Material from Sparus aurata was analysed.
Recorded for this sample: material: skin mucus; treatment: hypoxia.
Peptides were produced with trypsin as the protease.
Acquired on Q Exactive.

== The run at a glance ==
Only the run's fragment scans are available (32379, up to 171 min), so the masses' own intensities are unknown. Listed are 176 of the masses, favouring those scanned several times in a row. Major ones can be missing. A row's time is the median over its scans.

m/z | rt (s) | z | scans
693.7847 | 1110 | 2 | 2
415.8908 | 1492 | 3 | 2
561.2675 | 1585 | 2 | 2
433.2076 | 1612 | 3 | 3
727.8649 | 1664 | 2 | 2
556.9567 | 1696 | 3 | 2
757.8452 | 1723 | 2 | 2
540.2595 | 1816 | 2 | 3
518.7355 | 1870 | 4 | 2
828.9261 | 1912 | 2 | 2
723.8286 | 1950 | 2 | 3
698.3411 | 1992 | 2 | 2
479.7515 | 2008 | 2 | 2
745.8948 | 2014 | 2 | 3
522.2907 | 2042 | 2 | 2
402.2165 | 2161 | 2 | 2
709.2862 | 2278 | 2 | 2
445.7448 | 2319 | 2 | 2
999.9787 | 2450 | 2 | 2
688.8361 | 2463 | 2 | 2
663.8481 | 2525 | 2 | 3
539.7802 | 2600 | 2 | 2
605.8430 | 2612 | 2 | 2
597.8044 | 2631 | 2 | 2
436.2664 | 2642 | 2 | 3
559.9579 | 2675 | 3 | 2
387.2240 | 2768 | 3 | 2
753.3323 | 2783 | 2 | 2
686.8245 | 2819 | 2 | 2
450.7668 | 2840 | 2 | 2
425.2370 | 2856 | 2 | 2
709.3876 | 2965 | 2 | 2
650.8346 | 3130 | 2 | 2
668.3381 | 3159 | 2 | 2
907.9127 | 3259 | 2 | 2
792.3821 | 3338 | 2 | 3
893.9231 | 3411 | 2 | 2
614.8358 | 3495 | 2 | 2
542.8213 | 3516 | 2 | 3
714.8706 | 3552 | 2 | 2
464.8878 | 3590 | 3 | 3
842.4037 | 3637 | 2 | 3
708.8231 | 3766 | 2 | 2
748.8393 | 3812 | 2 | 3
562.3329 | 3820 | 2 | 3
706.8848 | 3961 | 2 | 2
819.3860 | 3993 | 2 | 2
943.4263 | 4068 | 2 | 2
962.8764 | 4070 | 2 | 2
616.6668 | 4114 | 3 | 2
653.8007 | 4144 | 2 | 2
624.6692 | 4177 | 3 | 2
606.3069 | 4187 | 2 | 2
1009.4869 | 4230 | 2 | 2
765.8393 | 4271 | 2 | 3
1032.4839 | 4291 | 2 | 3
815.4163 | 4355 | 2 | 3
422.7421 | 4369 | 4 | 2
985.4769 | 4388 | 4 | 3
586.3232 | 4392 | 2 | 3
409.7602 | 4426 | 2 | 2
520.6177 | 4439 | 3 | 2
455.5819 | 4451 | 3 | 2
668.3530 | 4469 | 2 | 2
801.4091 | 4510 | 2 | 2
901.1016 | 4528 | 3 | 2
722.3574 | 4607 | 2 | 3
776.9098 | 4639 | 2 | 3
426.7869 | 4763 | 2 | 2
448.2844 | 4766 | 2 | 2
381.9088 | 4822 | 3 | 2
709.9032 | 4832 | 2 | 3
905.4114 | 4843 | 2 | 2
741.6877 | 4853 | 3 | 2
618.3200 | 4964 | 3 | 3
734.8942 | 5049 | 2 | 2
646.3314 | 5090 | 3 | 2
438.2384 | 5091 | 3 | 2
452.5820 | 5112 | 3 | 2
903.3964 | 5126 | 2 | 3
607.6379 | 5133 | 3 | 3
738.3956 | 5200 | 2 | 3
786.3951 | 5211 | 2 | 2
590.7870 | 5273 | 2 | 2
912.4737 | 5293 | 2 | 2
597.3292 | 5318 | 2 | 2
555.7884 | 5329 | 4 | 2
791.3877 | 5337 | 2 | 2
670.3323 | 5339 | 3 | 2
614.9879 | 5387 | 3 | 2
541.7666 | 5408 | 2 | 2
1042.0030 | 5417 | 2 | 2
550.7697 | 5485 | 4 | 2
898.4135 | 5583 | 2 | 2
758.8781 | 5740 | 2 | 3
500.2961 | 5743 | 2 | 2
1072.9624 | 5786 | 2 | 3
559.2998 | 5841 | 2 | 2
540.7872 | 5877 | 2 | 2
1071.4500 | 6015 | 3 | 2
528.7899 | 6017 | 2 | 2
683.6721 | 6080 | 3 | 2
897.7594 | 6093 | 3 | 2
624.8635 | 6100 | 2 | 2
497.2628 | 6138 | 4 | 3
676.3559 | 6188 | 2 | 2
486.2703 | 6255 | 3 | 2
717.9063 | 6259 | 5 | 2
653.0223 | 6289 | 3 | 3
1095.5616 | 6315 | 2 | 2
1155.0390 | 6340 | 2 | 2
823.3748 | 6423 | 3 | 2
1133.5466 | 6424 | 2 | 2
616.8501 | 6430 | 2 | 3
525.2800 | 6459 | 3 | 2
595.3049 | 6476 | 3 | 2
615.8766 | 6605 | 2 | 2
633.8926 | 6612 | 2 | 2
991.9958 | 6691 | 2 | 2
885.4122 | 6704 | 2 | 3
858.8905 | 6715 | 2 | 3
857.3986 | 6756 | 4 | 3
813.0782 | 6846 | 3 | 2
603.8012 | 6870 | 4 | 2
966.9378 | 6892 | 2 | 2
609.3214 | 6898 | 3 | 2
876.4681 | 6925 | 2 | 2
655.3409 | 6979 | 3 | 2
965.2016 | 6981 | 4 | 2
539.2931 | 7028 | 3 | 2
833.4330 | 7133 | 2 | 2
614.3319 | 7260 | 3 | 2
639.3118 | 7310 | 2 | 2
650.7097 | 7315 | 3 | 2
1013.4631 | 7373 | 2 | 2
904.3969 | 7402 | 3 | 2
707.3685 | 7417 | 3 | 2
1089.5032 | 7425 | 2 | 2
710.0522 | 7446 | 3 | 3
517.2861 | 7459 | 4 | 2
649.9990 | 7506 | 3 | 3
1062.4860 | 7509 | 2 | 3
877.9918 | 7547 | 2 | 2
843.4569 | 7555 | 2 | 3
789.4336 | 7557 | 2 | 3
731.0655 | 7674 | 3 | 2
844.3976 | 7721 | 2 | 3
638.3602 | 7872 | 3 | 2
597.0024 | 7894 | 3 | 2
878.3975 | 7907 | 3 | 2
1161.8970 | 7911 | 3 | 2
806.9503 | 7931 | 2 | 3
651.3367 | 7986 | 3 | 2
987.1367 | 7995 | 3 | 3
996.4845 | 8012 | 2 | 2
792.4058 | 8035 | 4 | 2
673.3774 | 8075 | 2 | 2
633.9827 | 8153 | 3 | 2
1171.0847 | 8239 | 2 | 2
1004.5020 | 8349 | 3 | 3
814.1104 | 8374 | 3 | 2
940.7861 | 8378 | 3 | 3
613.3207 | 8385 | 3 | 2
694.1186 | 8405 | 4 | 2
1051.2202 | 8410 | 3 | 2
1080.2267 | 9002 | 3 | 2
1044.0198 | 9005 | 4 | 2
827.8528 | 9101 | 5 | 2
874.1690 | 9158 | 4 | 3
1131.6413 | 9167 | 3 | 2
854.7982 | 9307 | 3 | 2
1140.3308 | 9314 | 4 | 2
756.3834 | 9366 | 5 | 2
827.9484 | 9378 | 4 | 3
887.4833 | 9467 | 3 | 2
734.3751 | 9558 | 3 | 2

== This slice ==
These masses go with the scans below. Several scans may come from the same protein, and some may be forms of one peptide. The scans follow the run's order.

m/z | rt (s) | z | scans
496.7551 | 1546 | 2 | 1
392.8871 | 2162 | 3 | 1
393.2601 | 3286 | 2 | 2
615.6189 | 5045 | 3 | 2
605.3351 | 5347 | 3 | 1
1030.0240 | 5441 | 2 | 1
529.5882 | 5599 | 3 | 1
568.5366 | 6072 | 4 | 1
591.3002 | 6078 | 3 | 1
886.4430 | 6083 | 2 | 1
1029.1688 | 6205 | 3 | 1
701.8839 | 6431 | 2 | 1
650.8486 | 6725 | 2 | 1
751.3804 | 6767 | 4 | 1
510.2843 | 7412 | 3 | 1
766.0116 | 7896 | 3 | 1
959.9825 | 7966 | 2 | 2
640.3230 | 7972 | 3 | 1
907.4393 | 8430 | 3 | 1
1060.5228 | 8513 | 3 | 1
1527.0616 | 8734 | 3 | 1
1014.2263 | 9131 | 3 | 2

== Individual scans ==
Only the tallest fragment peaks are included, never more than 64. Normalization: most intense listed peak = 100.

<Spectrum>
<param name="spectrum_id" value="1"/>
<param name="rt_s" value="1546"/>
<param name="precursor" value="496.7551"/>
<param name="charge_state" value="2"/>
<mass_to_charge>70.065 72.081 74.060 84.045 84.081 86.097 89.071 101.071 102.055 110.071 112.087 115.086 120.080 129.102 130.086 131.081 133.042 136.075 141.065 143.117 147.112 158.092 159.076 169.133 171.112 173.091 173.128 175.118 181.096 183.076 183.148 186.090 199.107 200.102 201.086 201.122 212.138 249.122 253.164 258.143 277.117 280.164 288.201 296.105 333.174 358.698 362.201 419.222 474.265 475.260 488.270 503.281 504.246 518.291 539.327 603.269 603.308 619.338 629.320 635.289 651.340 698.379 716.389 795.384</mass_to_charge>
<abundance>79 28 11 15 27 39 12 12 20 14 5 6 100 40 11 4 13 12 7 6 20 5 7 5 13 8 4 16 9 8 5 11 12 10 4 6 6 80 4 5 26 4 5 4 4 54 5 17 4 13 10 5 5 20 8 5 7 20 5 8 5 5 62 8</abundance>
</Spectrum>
Explained peaks:
  120.080 immonium F
  249.122 a2
  70.065 immonium P
  716.389 y7
  358.698 y7^2
  129.102 y1-18
  72.081 immonium V
  84.081 immonium K-17
  277.117 b2
  619.338 y6
  147.112 y1
  518.291 y5
  102.055 immonium E
  419.222 y4
  84.045 immonium E-18
  171.112 internal PT-28
  101.071 immonium Q
  199.107 internal PT
  74.060 immonium T
  130.086 y1-17
  181.096 internal PT-18
  201.122 internal TV
  698.379 y7-18
  362.201 y3
  258.143 y2-17
  173.128 internal TV-28
Top candidate: FEPTVGSQK
ID confidence: 0.99
Protein: Epithelial cell adhesion molecule (EPCAM, A0A671V6T6)

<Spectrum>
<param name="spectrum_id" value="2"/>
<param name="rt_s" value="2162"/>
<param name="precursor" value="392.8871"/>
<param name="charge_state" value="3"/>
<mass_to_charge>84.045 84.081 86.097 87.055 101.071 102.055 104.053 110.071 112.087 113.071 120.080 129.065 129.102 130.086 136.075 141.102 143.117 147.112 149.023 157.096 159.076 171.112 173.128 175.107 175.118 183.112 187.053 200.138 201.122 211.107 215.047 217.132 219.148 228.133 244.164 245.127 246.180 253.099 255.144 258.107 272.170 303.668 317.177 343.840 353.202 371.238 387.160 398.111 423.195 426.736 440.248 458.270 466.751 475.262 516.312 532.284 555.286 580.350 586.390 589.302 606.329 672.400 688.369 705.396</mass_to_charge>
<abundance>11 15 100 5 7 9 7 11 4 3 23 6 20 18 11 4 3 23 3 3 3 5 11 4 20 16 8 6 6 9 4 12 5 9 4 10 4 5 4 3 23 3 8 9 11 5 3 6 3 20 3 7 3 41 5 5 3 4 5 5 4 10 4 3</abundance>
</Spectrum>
Explained peaks:
  86.097 immonium L/I
  475.262 y8^2
  120.080 immonium F
  175.118 y1
  426.736 y7^2
  183.112 internal VT-18
  217.132 internal PF-28
  353.202 y6^2
  173.128 internal VT-28
  245.127 internal PF
  228.133 b2
  211.107 b2-17
  317.177 y8^3
  201.122 internal VT
  200.138 a2
  87.055 immonium N
  532.284 y9^2
  589.302 y5-17
  112.087 immonium R-17
  606.329 y5
  688.369 y6-17
  303.668 y5^2
  466.751 y8-17^2
  705.396 y6
Top candidate: LNPFVTSSRR
ID confidence: 0.99
Protein: Ribosomal protein L26 (RPL26L1, A0A671Z3D6)

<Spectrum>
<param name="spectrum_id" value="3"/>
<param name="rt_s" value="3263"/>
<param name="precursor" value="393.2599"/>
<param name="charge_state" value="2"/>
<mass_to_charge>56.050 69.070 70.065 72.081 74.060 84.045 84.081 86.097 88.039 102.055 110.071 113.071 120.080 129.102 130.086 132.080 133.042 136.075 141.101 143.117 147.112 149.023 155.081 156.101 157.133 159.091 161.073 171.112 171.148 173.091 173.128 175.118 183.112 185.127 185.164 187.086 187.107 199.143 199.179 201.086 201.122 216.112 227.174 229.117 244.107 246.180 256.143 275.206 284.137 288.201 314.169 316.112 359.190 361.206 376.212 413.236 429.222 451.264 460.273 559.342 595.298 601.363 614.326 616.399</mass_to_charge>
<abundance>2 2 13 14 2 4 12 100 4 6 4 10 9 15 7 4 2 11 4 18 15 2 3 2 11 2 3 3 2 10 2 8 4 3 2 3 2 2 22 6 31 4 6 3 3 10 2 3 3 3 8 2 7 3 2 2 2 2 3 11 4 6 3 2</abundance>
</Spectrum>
Explained peaks:
  86.097 immonium L/I
  199.179 a2
  147.112 y1
  129.102 y1-18
  72.081 immonium V
  84.081 immonium K-17
  559.342 y5
  246.180 y2
  314.169 internal VVD
  130.086 y1-17
  227.174 b2
  88.039 immonium D
  361.206 y3
  460.273 y4
  171.148 internal VV-28
  199.143 internal VV
  413.236 internal VVDV
Top candidate: LIVVDVK
ID confidence: 0.98
Protein: Epithelial cell adhesion molecule (EPCAM, A0A671V6T6)

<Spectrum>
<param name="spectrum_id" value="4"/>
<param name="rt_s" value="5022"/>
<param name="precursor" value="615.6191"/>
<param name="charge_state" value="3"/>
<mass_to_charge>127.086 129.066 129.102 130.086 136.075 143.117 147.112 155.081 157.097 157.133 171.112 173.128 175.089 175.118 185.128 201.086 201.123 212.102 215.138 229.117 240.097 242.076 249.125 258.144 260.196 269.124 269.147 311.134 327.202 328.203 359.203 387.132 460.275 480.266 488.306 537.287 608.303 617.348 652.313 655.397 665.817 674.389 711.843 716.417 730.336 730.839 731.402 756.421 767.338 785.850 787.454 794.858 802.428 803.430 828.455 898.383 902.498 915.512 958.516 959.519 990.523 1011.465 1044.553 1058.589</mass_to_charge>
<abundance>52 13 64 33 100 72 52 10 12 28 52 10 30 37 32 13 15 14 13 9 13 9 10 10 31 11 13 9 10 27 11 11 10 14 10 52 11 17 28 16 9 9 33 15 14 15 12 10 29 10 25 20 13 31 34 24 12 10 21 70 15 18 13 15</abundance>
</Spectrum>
Explained peaks:
  537.287 y5
  171.112 a2
  175.118 y1
  480.266 y4
  269.147 y5^2
  258.144 a3
Top candidate: TPSDGSMPM(ox)PPPPGAPHR
ID confidence: 0.55
Also possible: TPSDGSM(ox)PMPPPPGAPHR, probability 0.35
Protein: mitogen-activated protein kinase kinase kinase (MAP3K10, A0A671VWM9)
Looks chimeric with: GIVGVENVAELK, charge 2, m/z 614.35; its peaks: y1 147.112, y2 260.196, b4 327.202, y4 460.275, y7 802.428, y9 958.516

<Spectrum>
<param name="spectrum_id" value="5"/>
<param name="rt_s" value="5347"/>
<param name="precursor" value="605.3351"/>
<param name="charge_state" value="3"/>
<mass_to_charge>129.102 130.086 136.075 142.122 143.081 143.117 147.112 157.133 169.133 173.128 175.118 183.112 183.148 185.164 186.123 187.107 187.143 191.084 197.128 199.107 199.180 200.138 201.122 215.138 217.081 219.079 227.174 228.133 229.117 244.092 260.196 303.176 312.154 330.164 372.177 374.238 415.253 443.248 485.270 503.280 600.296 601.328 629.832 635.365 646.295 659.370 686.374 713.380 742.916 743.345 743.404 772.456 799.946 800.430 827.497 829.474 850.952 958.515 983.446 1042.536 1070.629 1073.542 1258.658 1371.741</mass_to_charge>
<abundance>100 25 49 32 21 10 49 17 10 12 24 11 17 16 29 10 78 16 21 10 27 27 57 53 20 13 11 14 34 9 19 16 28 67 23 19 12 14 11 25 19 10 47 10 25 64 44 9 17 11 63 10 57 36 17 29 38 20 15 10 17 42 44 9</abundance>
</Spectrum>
Explained peaks:
  129.102 y1-18
  187.143 a2
  330.164 b3
  659.370 y6
  201.122 internal DI-28
  215.138 b2
  147.112 y1
  629.832 y12^2
  1258.658 y12
  686.374 y13^2
  1073.542 y10
  850.952 y16^2
  800.430 y15^2
  229.117 internal DI
  829.474 y8
  186.123 internal GK
  312.154 b3-18
  200.138 internal NL-28
  199.180 internal II-28
  130.086 y1-17
  503.280 y4
  197.128 b2-18
  217.081 internal TD
  958.515 y9
  260.196 y2
  374.238 y3
  742.916 y14^2
  443.248 b4
  228.133 internal NL
  415.253 a4
  485.270 y4-18
  227.174 internal II
  601.328 y11^2
  772.456 y7
  1042.536 b10
  244.092 internal EN
  1371.741 y13
Top candidate: ITDIIGKDEGLGVENLK
ID confidence: 0.99
Protein: acetyl-CoA carboxylase (ACACA, A0A671USZ3)

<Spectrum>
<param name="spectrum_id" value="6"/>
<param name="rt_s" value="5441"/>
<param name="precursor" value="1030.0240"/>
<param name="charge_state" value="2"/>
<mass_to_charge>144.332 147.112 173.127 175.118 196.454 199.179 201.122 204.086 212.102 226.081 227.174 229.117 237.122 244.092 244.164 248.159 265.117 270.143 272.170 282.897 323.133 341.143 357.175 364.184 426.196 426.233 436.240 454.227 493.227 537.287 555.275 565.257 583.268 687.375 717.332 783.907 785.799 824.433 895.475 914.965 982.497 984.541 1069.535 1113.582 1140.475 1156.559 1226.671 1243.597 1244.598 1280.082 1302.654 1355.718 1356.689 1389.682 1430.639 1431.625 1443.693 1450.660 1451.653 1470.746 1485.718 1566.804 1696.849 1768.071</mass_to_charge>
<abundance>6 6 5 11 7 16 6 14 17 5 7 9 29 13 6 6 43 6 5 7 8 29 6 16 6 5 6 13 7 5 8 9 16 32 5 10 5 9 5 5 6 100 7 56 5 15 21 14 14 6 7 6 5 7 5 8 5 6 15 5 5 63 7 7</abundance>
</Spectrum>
Explained peaks:
  984.541 y9
  1566.804 y14
  1113.582 y10
  265.117 b2
  687.375 y6
  341.143 internal EPN
  237.122 a2
  1226.671 y11
  212.102 internal PN
  364.184 b3
  583.268 internal PNEIE
  454.227 internal PNEI
  244.092 internal NE
  175.118 y1
  783.907 y14^2
  229.117 internal VE
  323.133 internal EPN-18
  493.227 b4
  201.122 internal SL
  1355.718 y12
  357.175 internal NEI
  426.233 internal SLPQ
  226.081 internal NE-18
  173.127 internal SL-28
Top candidate: TYVEPNEIEPSLPQSTVR
ID confidence: 0.99
Protein: 1-phosphatidylinositol 4,5-bisphosphate phosphodiesterase gamma (plcg2, A0A671USD7)

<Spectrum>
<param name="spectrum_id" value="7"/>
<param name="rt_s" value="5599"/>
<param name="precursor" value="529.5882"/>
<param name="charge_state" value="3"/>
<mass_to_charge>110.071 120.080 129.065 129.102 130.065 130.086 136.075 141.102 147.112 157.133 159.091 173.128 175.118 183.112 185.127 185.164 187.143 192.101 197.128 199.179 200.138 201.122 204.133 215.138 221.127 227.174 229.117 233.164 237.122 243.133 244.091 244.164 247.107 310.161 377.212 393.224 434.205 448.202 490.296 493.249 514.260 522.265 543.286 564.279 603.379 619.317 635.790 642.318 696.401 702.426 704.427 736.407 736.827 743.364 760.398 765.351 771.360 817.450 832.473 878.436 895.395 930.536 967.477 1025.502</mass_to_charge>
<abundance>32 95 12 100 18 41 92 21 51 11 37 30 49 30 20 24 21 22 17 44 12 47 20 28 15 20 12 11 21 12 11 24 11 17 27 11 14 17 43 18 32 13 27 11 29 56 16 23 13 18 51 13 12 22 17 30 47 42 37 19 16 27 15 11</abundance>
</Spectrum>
Explained peaks:
  129.102 y1-18
  120.080 immonium F
  147.112 y1
  201.122 a2
  130.086 y1-17
  765.351 y6
  878.436 y7
  229.117 b2
  1025.502 y8
Top candidate: EVMTTFIDDTMRK
ID confidence: 0.90
Protein: 1-phosphatidylinositol 4,5-bisphosphate phosphodiesterase gamma (plcg2, A0A671USD7)

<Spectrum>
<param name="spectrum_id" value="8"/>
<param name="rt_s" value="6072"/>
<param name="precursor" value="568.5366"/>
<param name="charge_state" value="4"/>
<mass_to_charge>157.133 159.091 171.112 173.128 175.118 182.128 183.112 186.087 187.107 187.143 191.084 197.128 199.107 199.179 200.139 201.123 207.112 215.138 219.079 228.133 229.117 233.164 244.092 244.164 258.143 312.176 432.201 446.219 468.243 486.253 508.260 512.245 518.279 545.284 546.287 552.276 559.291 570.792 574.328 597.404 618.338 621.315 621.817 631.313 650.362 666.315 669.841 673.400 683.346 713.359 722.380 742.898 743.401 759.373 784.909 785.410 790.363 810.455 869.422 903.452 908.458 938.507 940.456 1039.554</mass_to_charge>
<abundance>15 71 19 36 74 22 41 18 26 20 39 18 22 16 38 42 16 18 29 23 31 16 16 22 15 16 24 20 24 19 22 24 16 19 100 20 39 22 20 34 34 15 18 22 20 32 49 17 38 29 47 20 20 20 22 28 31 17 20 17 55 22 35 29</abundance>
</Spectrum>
Explained peaks:
  546.287 y4
  175.118 y1
  159.091 immonium W
  669.841 y11^2
  201.123 a2
  683.346 y5
  940.456 y7
  666.315 y5-17
  229.117 b2
  713.359 y12^2
  468.243 b5-18
  570.792 y9^2
  869.422 y6
  486.253 b5
  621.817 y10^2+i
  312.176 y2
  258.143 internal VGT
  621.315 y10^2
Top candidate: IDVGTLSC(cam)SPTTVAWHPHHR
ID confidence: 0.90
Protein: Methylosome protein WDR77 (wdr77, A0A671TSP8)
Looks chimeric with: SMANFLTGAHVTINAR, charge 3, m/z 568.30; its peaks: b2 219.079, y5 574.328, y6 673.400, y7 810.455, y9 938.507, y10 1039.554

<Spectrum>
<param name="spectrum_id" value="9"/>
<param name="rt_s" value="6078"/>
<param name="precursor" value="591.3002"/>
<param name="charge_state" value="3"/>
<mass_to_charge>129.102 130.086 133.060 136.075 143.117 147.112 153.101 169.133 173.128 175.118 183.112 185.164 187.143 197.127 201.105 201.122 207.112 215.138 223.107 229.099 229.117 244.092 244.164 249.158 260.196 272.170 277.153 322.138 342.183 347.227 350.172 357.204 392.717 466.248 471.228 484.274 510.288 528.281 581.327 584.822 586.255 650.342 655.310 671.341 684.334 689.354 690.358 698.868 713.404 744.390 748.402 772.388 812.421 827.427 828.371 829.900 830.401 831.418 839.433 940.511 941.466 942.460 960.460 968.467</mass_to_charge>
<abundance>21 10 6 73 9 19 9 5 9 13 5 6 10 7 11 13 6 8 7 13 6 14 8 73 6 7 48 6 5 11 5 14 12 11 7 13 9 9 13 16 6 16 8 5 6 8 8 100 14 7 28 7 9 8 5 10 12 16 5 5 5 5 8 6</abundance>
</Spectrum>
Explained peaks:
  136.075 immonium Y
  129.102 y1-18
  147.112 y1
  831.418 y7
  201.122 a2
  581.327 y5
  830.401 y14^2+i
  347.227 y3
  829.900 y14^2
  130.086 y1-17
  812.421 b7
  510.288 y4
  960.460 y8
  471.228 internal ARNE
  744.390 y6
  772.388 y13^2
  229.117 b2
  260.196 y2
  322.138 internal SYA
  942.460 y8-18
  350.172 b6^2
  941.466 b8
Top candidate: IDARNELESYAYSLK
ID confidence: 0.99
Protein: Endoplasmic reticulum chaperone BIP (HSPA5, A0A671V0X6)

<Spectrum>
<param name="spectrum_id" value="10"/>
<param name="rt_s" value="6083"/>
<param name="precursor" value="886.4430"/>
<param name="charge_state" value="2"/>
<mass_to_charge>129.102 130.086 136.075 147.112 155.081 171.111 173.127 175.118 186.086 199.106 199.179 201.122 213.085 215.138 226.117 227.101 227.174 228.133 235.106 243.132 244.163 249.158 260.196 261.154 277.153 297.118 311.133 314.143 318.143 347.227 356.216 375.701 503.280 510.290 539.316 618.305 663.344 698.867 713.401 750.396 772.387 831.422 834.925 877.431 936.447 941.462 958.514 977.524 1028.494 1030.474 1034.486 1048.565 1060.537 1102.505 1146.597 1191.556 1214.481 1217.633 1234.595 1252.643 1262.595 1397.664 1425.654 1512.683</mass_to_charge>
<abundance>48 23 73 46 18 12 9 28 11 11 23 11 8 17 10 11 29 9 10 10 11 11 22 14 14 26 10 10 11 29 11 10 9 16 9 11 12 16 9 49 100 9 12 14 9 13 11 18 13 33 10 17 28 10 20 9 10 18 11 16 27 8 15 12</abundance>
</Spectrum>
The same neutral mass as scan 9, at another charge and at about the same time. Recurring here: scan 9's b8, y1, y2, y3, y4, y7 and y13^2.
Explained peaks:
  772.387 y13^2
  136.075 immonium Y
  129.102 y1-18
  147.112 y1
  347.227 y3
  1262.595 b11
  130.086 y1-17
  260.196 y2
  510.290 y4
  1425.654 b12
  877.431 parent-18^2
  1028.494 b9
  941.462 b8
  1512.683 b13
  1234.595 a11
  201.122 a2
  831.422 y7
  1191.556 b10
  1397.664 a12
Top candidate: IDARNELESYAYSLK
ID confidence: 0.99
Protein: Endoplasmic reticulum chaperone BIP (HSPA5, A0A671V0X6)

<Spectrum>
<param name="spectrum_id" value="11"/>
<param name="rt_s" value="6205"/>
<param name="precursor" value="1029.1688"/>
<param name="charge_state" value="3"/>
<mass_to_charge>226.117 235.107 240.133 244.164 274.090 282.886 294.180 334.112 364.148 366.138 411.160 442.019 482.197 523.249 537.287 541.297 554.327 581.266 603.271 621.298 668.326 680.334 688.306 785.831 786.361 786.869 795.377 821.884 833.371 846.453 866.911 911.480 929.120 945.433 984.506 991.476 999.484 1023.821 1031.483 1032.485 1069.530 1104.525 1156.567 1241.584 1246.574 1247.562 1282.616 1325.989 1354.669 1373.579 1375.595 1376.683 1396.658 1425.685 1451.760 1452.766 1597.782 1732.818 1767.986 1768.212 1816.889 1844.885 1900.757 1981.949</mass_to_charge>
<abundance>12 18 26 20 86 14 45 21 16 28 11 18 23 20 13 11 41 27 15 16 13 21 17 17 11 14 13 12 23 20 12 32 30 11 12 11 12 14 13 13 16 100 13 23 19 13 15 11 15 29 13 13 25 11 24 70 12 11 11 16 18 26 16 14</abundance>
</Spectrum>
Explained peaks:
  1104.525 y9
  294.180 y2
  1844.885 b17
  1396.658 b25^2
  833.371 b7
  1241.584 y10
  523.249 y4
  1246.574 b11
  1816.889 a17
  688.306 b12^2
  621.298 y10^2
  1069.530 y19-18^2
  1354.669 y11
  786.869 b14-17^2
  1981.949 b18
  1032.485 b9+i
  795.377 b14^2
  1031.483 b9
  1375.595 b12
  821.884 b15-18^2
  1597.782 y14
  786.361 b14-18^2
  1425.685 y12
  991.476 b18^2
Top candidate: SVDYPRDPTTNEITAAIHPQLQDNDFK
ID confidence: 0.90
Protein: N-acyl-aromatic-L-amino acid amidohydrolase (LOC115583304, A0A671TVW0)

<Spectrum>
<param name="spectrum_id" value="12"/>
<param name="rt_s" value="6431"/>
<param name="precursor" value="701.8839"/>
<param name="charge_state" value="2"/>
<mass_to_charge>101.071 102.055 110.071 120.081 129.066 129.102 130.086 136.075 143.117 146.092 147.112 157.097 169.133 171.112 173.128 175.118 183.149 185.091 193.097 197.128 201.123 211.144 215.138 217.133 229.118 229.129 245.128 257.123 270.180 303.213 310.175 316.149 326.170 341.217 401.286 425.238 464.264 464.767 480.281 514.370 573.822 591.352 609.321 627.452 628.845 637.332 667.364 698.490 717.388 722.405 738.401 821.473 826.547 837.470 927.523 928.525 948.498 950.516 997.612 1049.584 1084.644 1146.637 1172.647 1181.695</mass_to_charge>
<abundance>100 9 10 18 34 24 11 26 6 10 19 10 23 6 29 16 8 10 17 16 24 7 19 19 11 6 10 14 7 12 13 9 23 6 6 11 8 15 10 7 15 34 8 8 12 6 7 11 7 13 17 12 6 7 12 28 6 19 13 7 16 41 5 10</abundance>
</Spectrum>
Explained peaks:
  101.071 a1
  1146.637 y9
  136.075 immonium Y
  129.102 y1-18
  147.112 y1
  120.081 immonium F
  573.822 y9^2
  257.123 b2
  310.175 y2
  628.845 y10-18^2
  130.086 y1-17
  110.071 immonium H
  229.129 a2
Top candidate: QQFLSRVPHYK
ID confidence: 0.90
Protein: Potassium channel tetramerization domain containing 14 (KCTD14, A0A671UC57)

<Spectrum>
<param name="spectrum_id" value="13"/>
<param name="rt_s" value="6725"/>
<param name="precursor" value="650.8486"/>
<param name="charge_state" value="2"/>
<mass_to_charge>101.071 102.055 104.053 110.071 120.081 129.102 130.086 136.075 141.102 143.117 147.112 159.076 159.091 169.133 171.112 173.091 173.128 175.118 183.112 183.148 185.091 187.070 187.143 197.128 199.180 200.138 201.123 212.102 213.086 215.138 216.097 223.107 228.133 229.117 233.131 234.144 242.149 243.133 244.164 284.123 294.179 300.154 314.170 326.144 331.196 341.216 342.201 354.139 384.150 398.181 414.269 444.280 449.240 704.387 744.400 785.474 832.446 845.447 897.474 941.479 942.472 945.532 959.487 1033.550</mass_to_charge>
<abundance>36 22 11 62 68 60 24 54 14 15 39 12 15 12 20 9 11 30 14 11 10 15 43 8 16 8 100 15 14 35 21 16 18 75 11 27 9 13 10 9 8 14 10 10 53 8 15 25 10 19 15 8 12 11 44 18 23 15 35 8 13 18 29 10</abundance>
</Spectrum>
Explained peaks:
  201.123 a2
  229.117 b2
  129.102 y1-18
  744.400 y6
  147.112 y1
  959.487 y8
  234.144 y2
  130.086 y1-17
  398.181 internal PNW
  342.201 b3
  159.091 immonium W
  845.447 y7
  341.216 internal LIN
  941.479 y8-18
Top candidate: DLINTPNWISK
ID confidence: 0.99
Protein: Desmocollin 2 like (DSC2, A0A671Y5D2)

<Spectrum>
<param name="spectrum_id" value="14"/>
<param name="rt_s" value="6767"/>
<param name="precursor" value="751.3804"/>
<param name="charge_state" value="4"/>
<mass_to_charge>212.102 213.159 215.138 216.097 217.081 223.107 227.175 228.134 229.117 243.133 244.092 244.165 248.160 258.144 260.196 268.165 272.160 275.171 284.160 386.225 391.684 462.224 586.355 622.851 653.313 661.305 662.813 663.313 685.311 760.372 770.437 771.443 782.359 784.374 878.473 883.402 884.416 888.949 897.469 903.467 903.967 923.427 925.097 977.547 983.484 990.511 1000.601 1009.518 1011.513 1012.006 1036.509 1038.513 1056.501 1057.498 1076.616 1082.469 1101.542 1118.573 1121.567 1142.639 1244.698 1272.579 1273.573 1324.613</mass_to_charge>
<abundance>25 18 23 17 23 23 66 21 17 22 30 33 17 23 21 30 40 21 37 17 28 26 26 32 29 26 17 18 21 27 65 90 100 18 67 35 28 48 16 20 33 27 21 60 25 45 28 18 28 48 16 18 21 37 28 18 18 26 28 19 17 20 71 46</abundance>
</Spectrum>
Explained peaks:
  782.359 y7
  1324.613 y12
  272.160 b3
  883.402 y8
  244.165 y2
  653.313 b12-18^2
  1121.567 y20^2
  391.684 y7^2
  923.427 b8
  760.372 b7
  462.224 b8^2
  661.305 b6
  983.484 y18^2
  685.311 y6
  663.313 y12^2+i
  662.813 y12^2
  1036.509 b9
Top candidate: ALSDHHVYLEGTLLKPNMVTPGHSC(cam)PK picked at isotope +1
ID confidence: 0.90
Protein: Fructose-bisphosphate aldolase B (aldob, P53447)

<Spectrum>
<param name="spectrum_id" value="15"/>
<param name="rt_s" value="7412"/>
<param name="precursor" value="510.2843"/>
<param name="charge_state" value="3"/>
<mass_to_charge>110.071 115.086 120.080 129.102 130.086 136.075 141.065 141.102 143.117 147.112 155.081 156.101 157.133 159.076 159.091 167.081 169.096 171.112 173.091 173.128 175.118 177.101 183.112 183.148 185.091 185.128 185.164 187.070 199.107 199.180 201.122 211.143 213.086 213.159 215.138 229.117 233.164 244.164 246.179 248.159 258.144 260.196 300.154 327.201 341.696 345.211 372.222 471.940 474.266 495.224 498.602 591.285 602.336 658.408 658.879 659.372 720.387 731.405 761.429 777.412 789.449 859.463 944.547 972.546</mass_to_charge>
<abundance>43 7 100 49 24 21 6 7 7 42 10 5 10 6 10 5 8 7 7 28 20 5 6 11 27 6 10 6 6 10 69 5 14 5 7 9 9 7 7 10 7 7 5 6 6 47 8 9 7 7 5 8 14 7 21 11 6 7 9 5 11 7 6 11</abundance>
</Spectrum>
Explained peaks:
  120.080 immonium F
  129.102 y1-18
  345.211 y3
  147.112 y1
  185.091 a2
  130.086 y1-17
  658.879 y11^2
  213.086 b2
  602.336 y10^2
  248.159 y2
  471.940 y12^3
  720.387 y6
  327.201 y3-18
Top candidate: DPIDRLVEFVPTK
ID confidence: 0.99
Protein: acetyl-CoA carboxylase (ACACA, A0A671USZ3)

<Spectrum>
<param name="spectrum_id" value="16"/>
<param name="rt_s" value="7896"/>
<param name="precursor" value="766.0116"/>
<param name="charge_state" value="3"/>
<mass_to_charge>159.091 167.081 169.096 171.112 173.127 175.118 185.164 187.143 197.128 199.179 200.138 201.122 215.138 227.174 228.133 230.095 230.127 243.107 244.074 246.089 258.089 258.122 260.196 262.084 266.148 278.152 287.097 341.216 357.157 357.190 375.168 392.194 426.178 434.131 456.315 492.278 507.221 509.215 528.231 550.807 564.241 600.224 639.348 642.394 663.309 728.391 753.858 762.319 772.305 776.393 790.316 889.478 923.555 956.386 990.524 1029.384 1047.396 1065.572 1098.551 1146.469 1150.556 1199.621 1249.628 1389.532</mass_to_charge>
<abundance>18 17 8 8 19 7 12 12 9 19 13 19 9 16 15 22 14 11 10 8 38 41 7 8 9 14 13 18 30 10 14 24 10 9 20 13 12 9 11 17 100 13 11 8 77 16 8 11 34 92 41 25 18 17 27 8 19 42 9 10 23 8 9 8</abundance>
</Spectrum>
Explained peaks:
  564.241 y5
  776.393 y7
  663.309 y6
  790.316 b7
  258.122 b2
  258.089 internal PC(cam)
  772.305 b7-18
  357.157 internal PC(cam)V
  990.524 y9
  889.478 y8
  392.194 y3
  1150.556 y10
  230.095 internal PC(cam)-28
  1047.396 b9
  199.179 internal IL-28
  159.091 immonium W
  227.174 internal IL
  375.168 y3-17
  230.127 a2
  278.152 y2
  287.097 internal GDN
  507.221 y4
  187.143 internal TI-28
  762.319 a7
  357.190 b3
  1146.469 b10
  244.074 internal C(cam)T-18
  215.138 internal TI
  1249.628 y11
  197.128 internal TI-18
  434.131 internal C(cam)DGT
  171.112 internal AV
  262.084 internal C(cam)T
  1029.384 b9-18
  1389.532 b12-18
  246.089 internal NM
  753.858 y13^2
Top candidate: WAVC(cam)DGTPC(cam)VC(cam)TILVGDNMK
ID confidence: 0.99
Protein: Epithelial cell adhesion molecule (EPCAM, A0A671V6T6)

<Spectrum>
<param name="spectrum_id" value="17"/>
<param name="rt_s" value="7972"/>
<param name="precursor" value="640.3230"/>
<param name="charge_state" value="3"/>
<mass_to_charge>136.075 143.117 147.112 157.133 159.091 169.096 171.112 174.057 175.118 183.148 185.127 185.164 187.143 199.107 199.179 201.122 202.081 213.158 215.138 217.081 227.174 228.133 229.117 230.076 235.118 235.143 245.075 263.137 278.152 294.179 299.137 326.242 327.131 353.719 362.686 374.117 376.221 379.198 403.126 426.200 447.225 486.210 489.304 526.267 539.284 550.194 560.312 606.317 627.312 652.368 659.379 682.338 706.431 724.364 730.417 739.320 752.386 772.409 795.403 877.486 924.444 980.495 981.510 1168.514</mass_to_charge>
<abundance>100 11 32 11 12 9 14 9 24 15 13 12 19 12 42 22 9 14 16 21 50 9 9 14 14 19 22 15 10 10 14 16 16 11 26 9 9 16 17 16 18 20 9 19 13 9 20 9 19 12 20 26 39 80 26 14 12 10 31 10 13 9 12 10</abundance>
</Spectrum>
Explained peaks:
  136.075 immonium Y
  724.364 y6
  227.174 b2
  199.179 a2
  147.112 y1
  795.403 y7
  362.686 y6^2
  245.075 internal DE
  217.081 internal DE-28
  235.143 internal VY-28
  526.267 y4
  627.312 y5
  379.198 y3
  327.131 internal YY
  326.242 b3
  426.200 internal VYY
  263.137 internal VY
  213.158 internal LV
  171.112 internal PT-28
  299.137 internal YY-28
  539.284 internal LVYY
  924.444 y8
  185.164 internal LV-28
  652.368 b5
  199.107 internal PT
  1168.514 y10
  278.152 y2
  376.221 internal LVY
  489.304 b4
  374.117 internal DEE
  169.096 internal AP
Top candidate: ILVYYVDEEAPTFTMK
ID confidence: 0.99
Protein: Epithelial cell adhesion molecule (EPCAM, A0A671V6T6)

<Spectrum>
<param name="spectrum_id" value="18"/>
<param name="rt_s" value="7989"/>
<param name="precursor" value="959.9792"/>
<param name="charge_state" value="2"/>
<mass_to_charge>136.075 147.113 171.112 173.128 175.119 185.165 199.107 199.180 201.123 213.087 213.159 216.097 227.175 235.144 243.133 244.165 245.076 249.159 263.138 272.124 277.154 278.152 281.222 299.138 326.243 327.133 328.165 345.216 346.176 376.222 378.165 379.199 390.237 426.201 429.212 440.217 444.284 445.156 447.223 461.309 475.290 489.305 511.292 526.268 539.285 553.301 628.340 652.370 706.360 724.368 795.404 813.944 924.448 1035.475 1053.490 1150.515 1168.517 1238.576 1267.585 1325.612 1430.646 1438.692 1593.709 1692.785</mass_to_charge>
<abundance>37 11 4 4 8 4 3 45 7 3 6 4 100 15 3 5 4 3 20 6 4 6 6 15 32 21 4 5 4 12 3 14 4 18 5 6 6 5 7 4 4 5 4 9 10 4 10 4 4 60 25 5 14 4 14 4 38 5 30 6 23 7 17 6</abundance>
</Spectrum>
Same neutral mass as scan 17, in a different charge state and at about the same time. Recurring here: scan 17's y1, y2, y3, y4, y6, y7, y8 and y10.
Explained peaks:
  227.175 b2
  724.368 y6
  199.180 a2
  1168.517 y10
  136.075 immonium Y
  326.243 b3
  1267.585 y11
  795.404 y7
  1430.646 y12
  327.133 internal YY
  263.138 internal VY
  426.201 internal VYY
  1593.709 y13
  299.138 internal YY-28
  235.144 internal VY-28
  1053.490 y9
  379.199 y3
  924.448 y8
  376.222 internal LVY
  147.113 y1
  539.285 internal LVYY
  526.268 y4
  447.223 internal PTFT
  213.159 internal LV
  278.152 y2
  1692.785 y14
  489.305 b4
  445.156 internal DEEA
  1035.475 y9-18
  185.165 internal LV-28
  461.309 a4
  706.360 y6-18
  652.370 b5
  1150.515 y10-18
  346.176 internal PTF
  245.076 internal DE
  328.165 internal PTF-18
  171.112 internal PT-28
  199.107 internal PT
  378.165 internal YVD
Top candidate: ILVYYVDEEAPTFTMK
ID confidence: 0.99
Protein: Epithelial cell adhesion molecule (EPCAM, A0A671V6T6)

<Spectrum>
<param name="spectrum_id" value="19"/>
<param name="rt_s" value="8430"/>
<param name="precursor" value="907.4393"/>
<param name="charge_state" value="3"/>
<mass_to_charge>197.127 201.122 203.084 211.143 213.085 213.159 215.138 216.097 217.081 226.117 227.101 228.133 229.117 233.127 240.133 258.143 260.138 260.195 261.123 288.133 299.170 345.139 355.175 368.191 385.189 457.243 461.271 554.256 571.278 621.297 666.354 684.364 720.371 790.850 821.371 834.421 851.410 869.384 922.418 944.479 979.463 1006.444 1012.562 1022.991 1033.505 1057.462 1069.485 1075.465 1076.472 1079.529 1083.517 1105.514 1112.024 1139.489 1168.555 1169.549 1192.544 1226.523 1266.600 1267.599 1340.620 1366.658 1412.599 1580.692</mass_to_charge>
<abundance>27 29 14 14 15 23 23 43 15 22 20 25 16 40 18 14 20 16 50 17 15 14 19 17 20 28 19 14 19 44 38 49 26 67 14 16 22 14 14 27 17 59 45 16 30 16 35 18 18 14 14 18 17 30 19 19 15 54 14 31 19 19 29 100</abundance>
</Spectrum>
Explained peaks:
  1580.692 y14
  790.850 y14^2
  1226.523 y11
  684.364 b8
  621.297 y6
  666.354 b8-18
  1139.489 y10
  1412.599 y12
  457.243 internal PYPV
  944.479 b10
  720.371 y7
  228.133 internal VGA
  851.410 y8
  355.175 internal PAW
  571.278 b7
  461.271 y5
  240.133 internal ASV-18
  979.463 y9
  368.191 b4-18
  260.195 y2
  299.170 internal GAGI
  554.256 b7-17
  258.143 internal ASV
Top candidate: QASVGAGIPYPVPAWSC(cam)QMVC(cam)GSGLK
ID confidence: 0.99
Protein: Acetyl-CoA acetyltransferase 2 (ACAT2, A0A671V261)

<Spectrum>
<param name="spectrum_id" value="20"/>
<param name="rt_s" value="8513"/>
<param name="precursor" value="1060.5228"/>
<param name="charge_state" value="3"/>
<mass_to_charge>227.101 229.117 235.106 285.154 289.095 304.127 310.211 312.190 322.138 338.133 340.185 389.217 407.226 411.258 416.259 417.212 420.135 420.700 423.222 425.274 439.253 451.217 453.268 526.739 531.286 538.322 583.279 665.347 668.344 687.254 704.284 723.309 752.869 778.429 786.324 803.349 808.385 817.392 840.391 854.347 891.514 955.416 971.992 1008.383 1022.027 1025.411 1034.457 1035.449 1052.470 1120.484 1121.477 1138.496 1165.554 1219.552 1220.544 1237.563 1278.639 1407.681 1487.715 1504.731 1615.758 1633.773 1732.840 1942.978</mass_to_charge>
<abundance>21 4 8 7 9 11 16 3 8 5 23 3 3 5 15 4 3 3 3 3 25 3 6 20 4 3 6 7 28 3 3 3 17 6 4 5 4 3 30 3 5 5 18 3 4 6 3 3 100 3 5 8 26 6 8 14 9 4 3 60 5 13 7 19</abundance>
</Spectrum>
Explained peaks:
  1052.470 y9
  1504.731 y13
  840.391 y7
  668.344 y5
  1165.554 y10
  439.253 internal PIVE
  340.185 internal PEI
  227.101 internal EP
  526.739 y9^2
  1942.978 y17
  971.992 y17^2
  752.869 y13^2
  310.211 internal LVP
  416.259 y3
  1237.563 b11
  1633.773 y14
  304.127 b3-18
  289.095 internal C(cam)Q
  1278.639 y11
  235.106 b2
  322.138 b3
  1220.544 b11-17
  1138.496 b10
  1732.840 y15
  285.154 internal NGL
  665.347 internal PIVEPE
  1219.552 b11-18
  453.268 internal PEIL
  1025.411 b9
  583.279 y10^2
  955.416 y8
  1121.477 b10-17
  1615.758 y14-18
  808.385 y14-18^2
  531.286 y4
  1407.681 y12
  417.212 b4-18
  229.117 internal VE
  1120.484 b10-18
  1035.449 y9-17
  1487.715 y13-17
  1008.383 b9-17
  854.347 b7
  817.392 y14^2
  420.700 y7^2
  420.135 internal C(cam)QM
  723.309 b6
  1034.457 y9-18
Top candidate: YASIC(cam)QMNGLVPIVEPEILPDGDHDLQR
ID confidence: 0.99
Protein: Fructose-bisphosphate aldolase B (aldob, P53447)

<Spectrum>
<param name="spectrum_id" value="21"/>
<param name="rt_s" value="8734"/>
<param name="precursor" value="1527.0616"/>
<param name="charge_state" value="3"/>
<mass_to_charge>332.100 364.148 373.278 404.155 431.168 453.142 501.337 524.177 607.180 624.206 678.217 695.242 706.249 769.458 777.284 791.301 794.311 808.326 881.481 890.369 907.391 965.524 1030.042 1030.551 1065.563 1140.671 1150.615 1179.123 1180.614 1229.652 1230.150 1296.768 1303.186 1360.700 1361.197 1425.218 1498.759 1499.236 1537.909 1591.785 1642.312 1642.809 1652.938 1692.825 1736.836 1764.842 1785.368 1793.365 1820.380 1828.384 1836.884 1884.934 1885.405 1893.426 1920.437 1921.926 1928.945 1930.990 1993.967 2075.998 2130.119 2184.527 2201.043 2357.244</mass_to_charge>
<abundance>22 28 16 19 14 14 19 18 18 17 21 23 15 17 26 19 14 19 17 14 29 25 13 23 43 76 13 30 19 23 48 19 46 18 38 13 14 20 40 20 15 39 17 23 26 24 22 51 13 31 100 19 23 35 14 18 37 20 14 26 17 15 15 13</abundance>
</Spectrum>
Explained peaks: -
Top candidate: unidentified

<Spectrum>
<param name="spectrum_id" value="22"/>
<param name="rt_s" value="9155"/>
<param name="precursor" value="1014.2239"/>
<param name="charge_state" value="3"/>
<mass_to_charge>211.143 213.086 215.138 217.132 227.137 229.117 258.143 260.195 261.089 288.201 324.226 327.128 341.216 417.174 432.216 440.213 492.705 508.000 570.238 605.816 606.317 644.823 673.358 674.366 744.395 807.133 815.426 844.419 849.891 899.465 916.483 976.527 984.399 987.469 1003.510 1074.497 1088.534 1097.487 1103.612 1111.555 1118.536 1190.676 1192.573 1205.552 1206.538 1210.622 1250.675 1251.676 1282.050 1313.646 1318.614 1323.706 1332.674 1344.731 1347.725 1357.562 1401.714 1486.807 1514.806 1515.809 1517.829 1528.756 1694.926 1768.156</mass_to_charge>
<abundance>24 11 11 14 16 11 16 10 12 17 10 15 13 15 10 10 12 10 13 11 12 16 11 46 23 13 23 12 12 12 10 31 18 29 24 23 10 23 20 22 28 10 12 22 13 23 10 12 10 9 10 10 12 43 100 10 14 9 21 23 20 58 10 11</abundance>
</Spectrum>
Explained peaks:
  1347.725 y12
  674.366 y12^2
  1210.622 b11
  1111.555 b10
  1103.612 y10
  1517.829 y14
  258.143 internal SLG
  327.128 internal PND
  417.174 internal PFGD
  341.216 internal NLL
  1251.676 y11+i
  606.317 b11^2+i
  605.816 b11^2
  1250.675 y11
  440.213 internal LPND
  260.195 y2
  1323.706 b12
Top candidate: KLPNDIAETEVISLGLPFGDVTNLLMLK
ID confidence: 0.90
Protein: Polypyrimidine tract-binding protein 1 (PTBP1, A0A671UKX6)

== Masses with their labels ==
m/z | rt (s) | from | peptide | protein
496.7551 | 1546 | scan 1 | FEPTVGSQK | EPCAM
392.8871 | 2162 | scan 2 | LNPFVTSSRR | RPL26L1
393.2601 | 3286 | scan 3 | LIVVDVK | EPCAM
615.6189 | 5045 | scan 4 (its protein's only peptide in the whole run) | TPSDGSMPM(ox)PPPPGAPHR (site uncertain) | MAP3K10 (rests on one peptide)
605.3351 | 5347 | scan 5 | ITDIIGKDEGLGVENLK | ACACA
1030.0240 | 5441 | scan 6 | TYVEPNEIEPSLPQSTVR | plcg2
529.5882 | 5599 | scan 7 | EVMTTFIDDTMRK | plcg2
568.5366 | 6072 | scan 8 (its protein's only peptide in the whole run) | IDVGTLSC(cam)SPTTVAWHPHHR | wdr77 (rests on one peptide)
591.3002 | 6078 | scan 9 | IDARNELESYAYSLK | HSPA5
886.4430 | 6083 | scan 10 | IDARNELESYAYSLK | HSPA5
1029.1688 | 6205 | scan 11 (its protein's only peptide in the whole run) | SVDYPRDPTTNEITAAIHPQLQDNDFK | N-acyl-aromatic-L-amino acid amidohydrolase (A0A671TVW0) (rests on one peptide)
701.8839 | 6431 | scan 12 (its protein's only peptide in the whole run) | QQFLSRVPHYK | KCTD14 (rests on one peptide)
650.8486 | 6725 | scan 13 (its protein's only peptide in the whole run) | DLINTPNWISK | DSC2 (rests on one peptide)
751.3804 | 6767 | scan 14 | ALSDHHVYLEGTLLKPNMVTPGHSC(cam)PK picked at isotope +1 | aldob
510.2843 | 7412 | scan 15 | DPIDRLVEFVPTK | ACACA
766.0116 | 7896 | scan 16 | WAVC(cam)DGTPC(cam)VC(cam)TILVGDNMK | EPCAM
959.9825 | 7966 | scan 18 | ILVYYVDEEAPTFTMK | EPCAM
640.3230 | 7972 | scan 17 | ILVYYVDEEAPTFTMK | EPCAM
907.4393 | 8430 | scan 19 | QASVGAGIPYPVPAWSC(cam)QMVC(cam)GSGLK | ACAT2
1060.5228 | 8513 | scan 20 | YASIC(cam)QMNGLVPIVEPEILPDGDHDLQR | aldob
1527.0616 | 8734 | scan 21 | not assigned | -
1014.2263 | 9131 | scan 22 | KLPNDIAETEVISLGLPFGDVTNLLMLK | PTBP1

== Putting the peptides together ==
- Scans 1, 3, 16, 17 and 18: 4 peptides of Epithelial cell adhesion molecule (EPCAM, A0A671V6T6). These scans cover residues 28-47, 194-200, 233-241 and 247-262 of its 308 residues.
- Scans 5 and 15: 2 peptides of acetyl-CoA carboxylase (ACACA, A0A671USZ3). These scans cover residues 1759-1775 and 1894-1906 of its 2324 residues.
- Scans 6 and 7: 2 peptides of 1-phosphatidylinositol 4,5-bisphosphate phosphodiesterase gamma (plcg2, A0A671USD7). These scans cover residues 265-277 and 747-764 of its 1248 residues.
- Scans 14 and 20: 2 peptides of Fructose-bisphosphate aldolase B (aldob, P53447). These scans cover residues 174-201 and 216-242 of its 364 residues.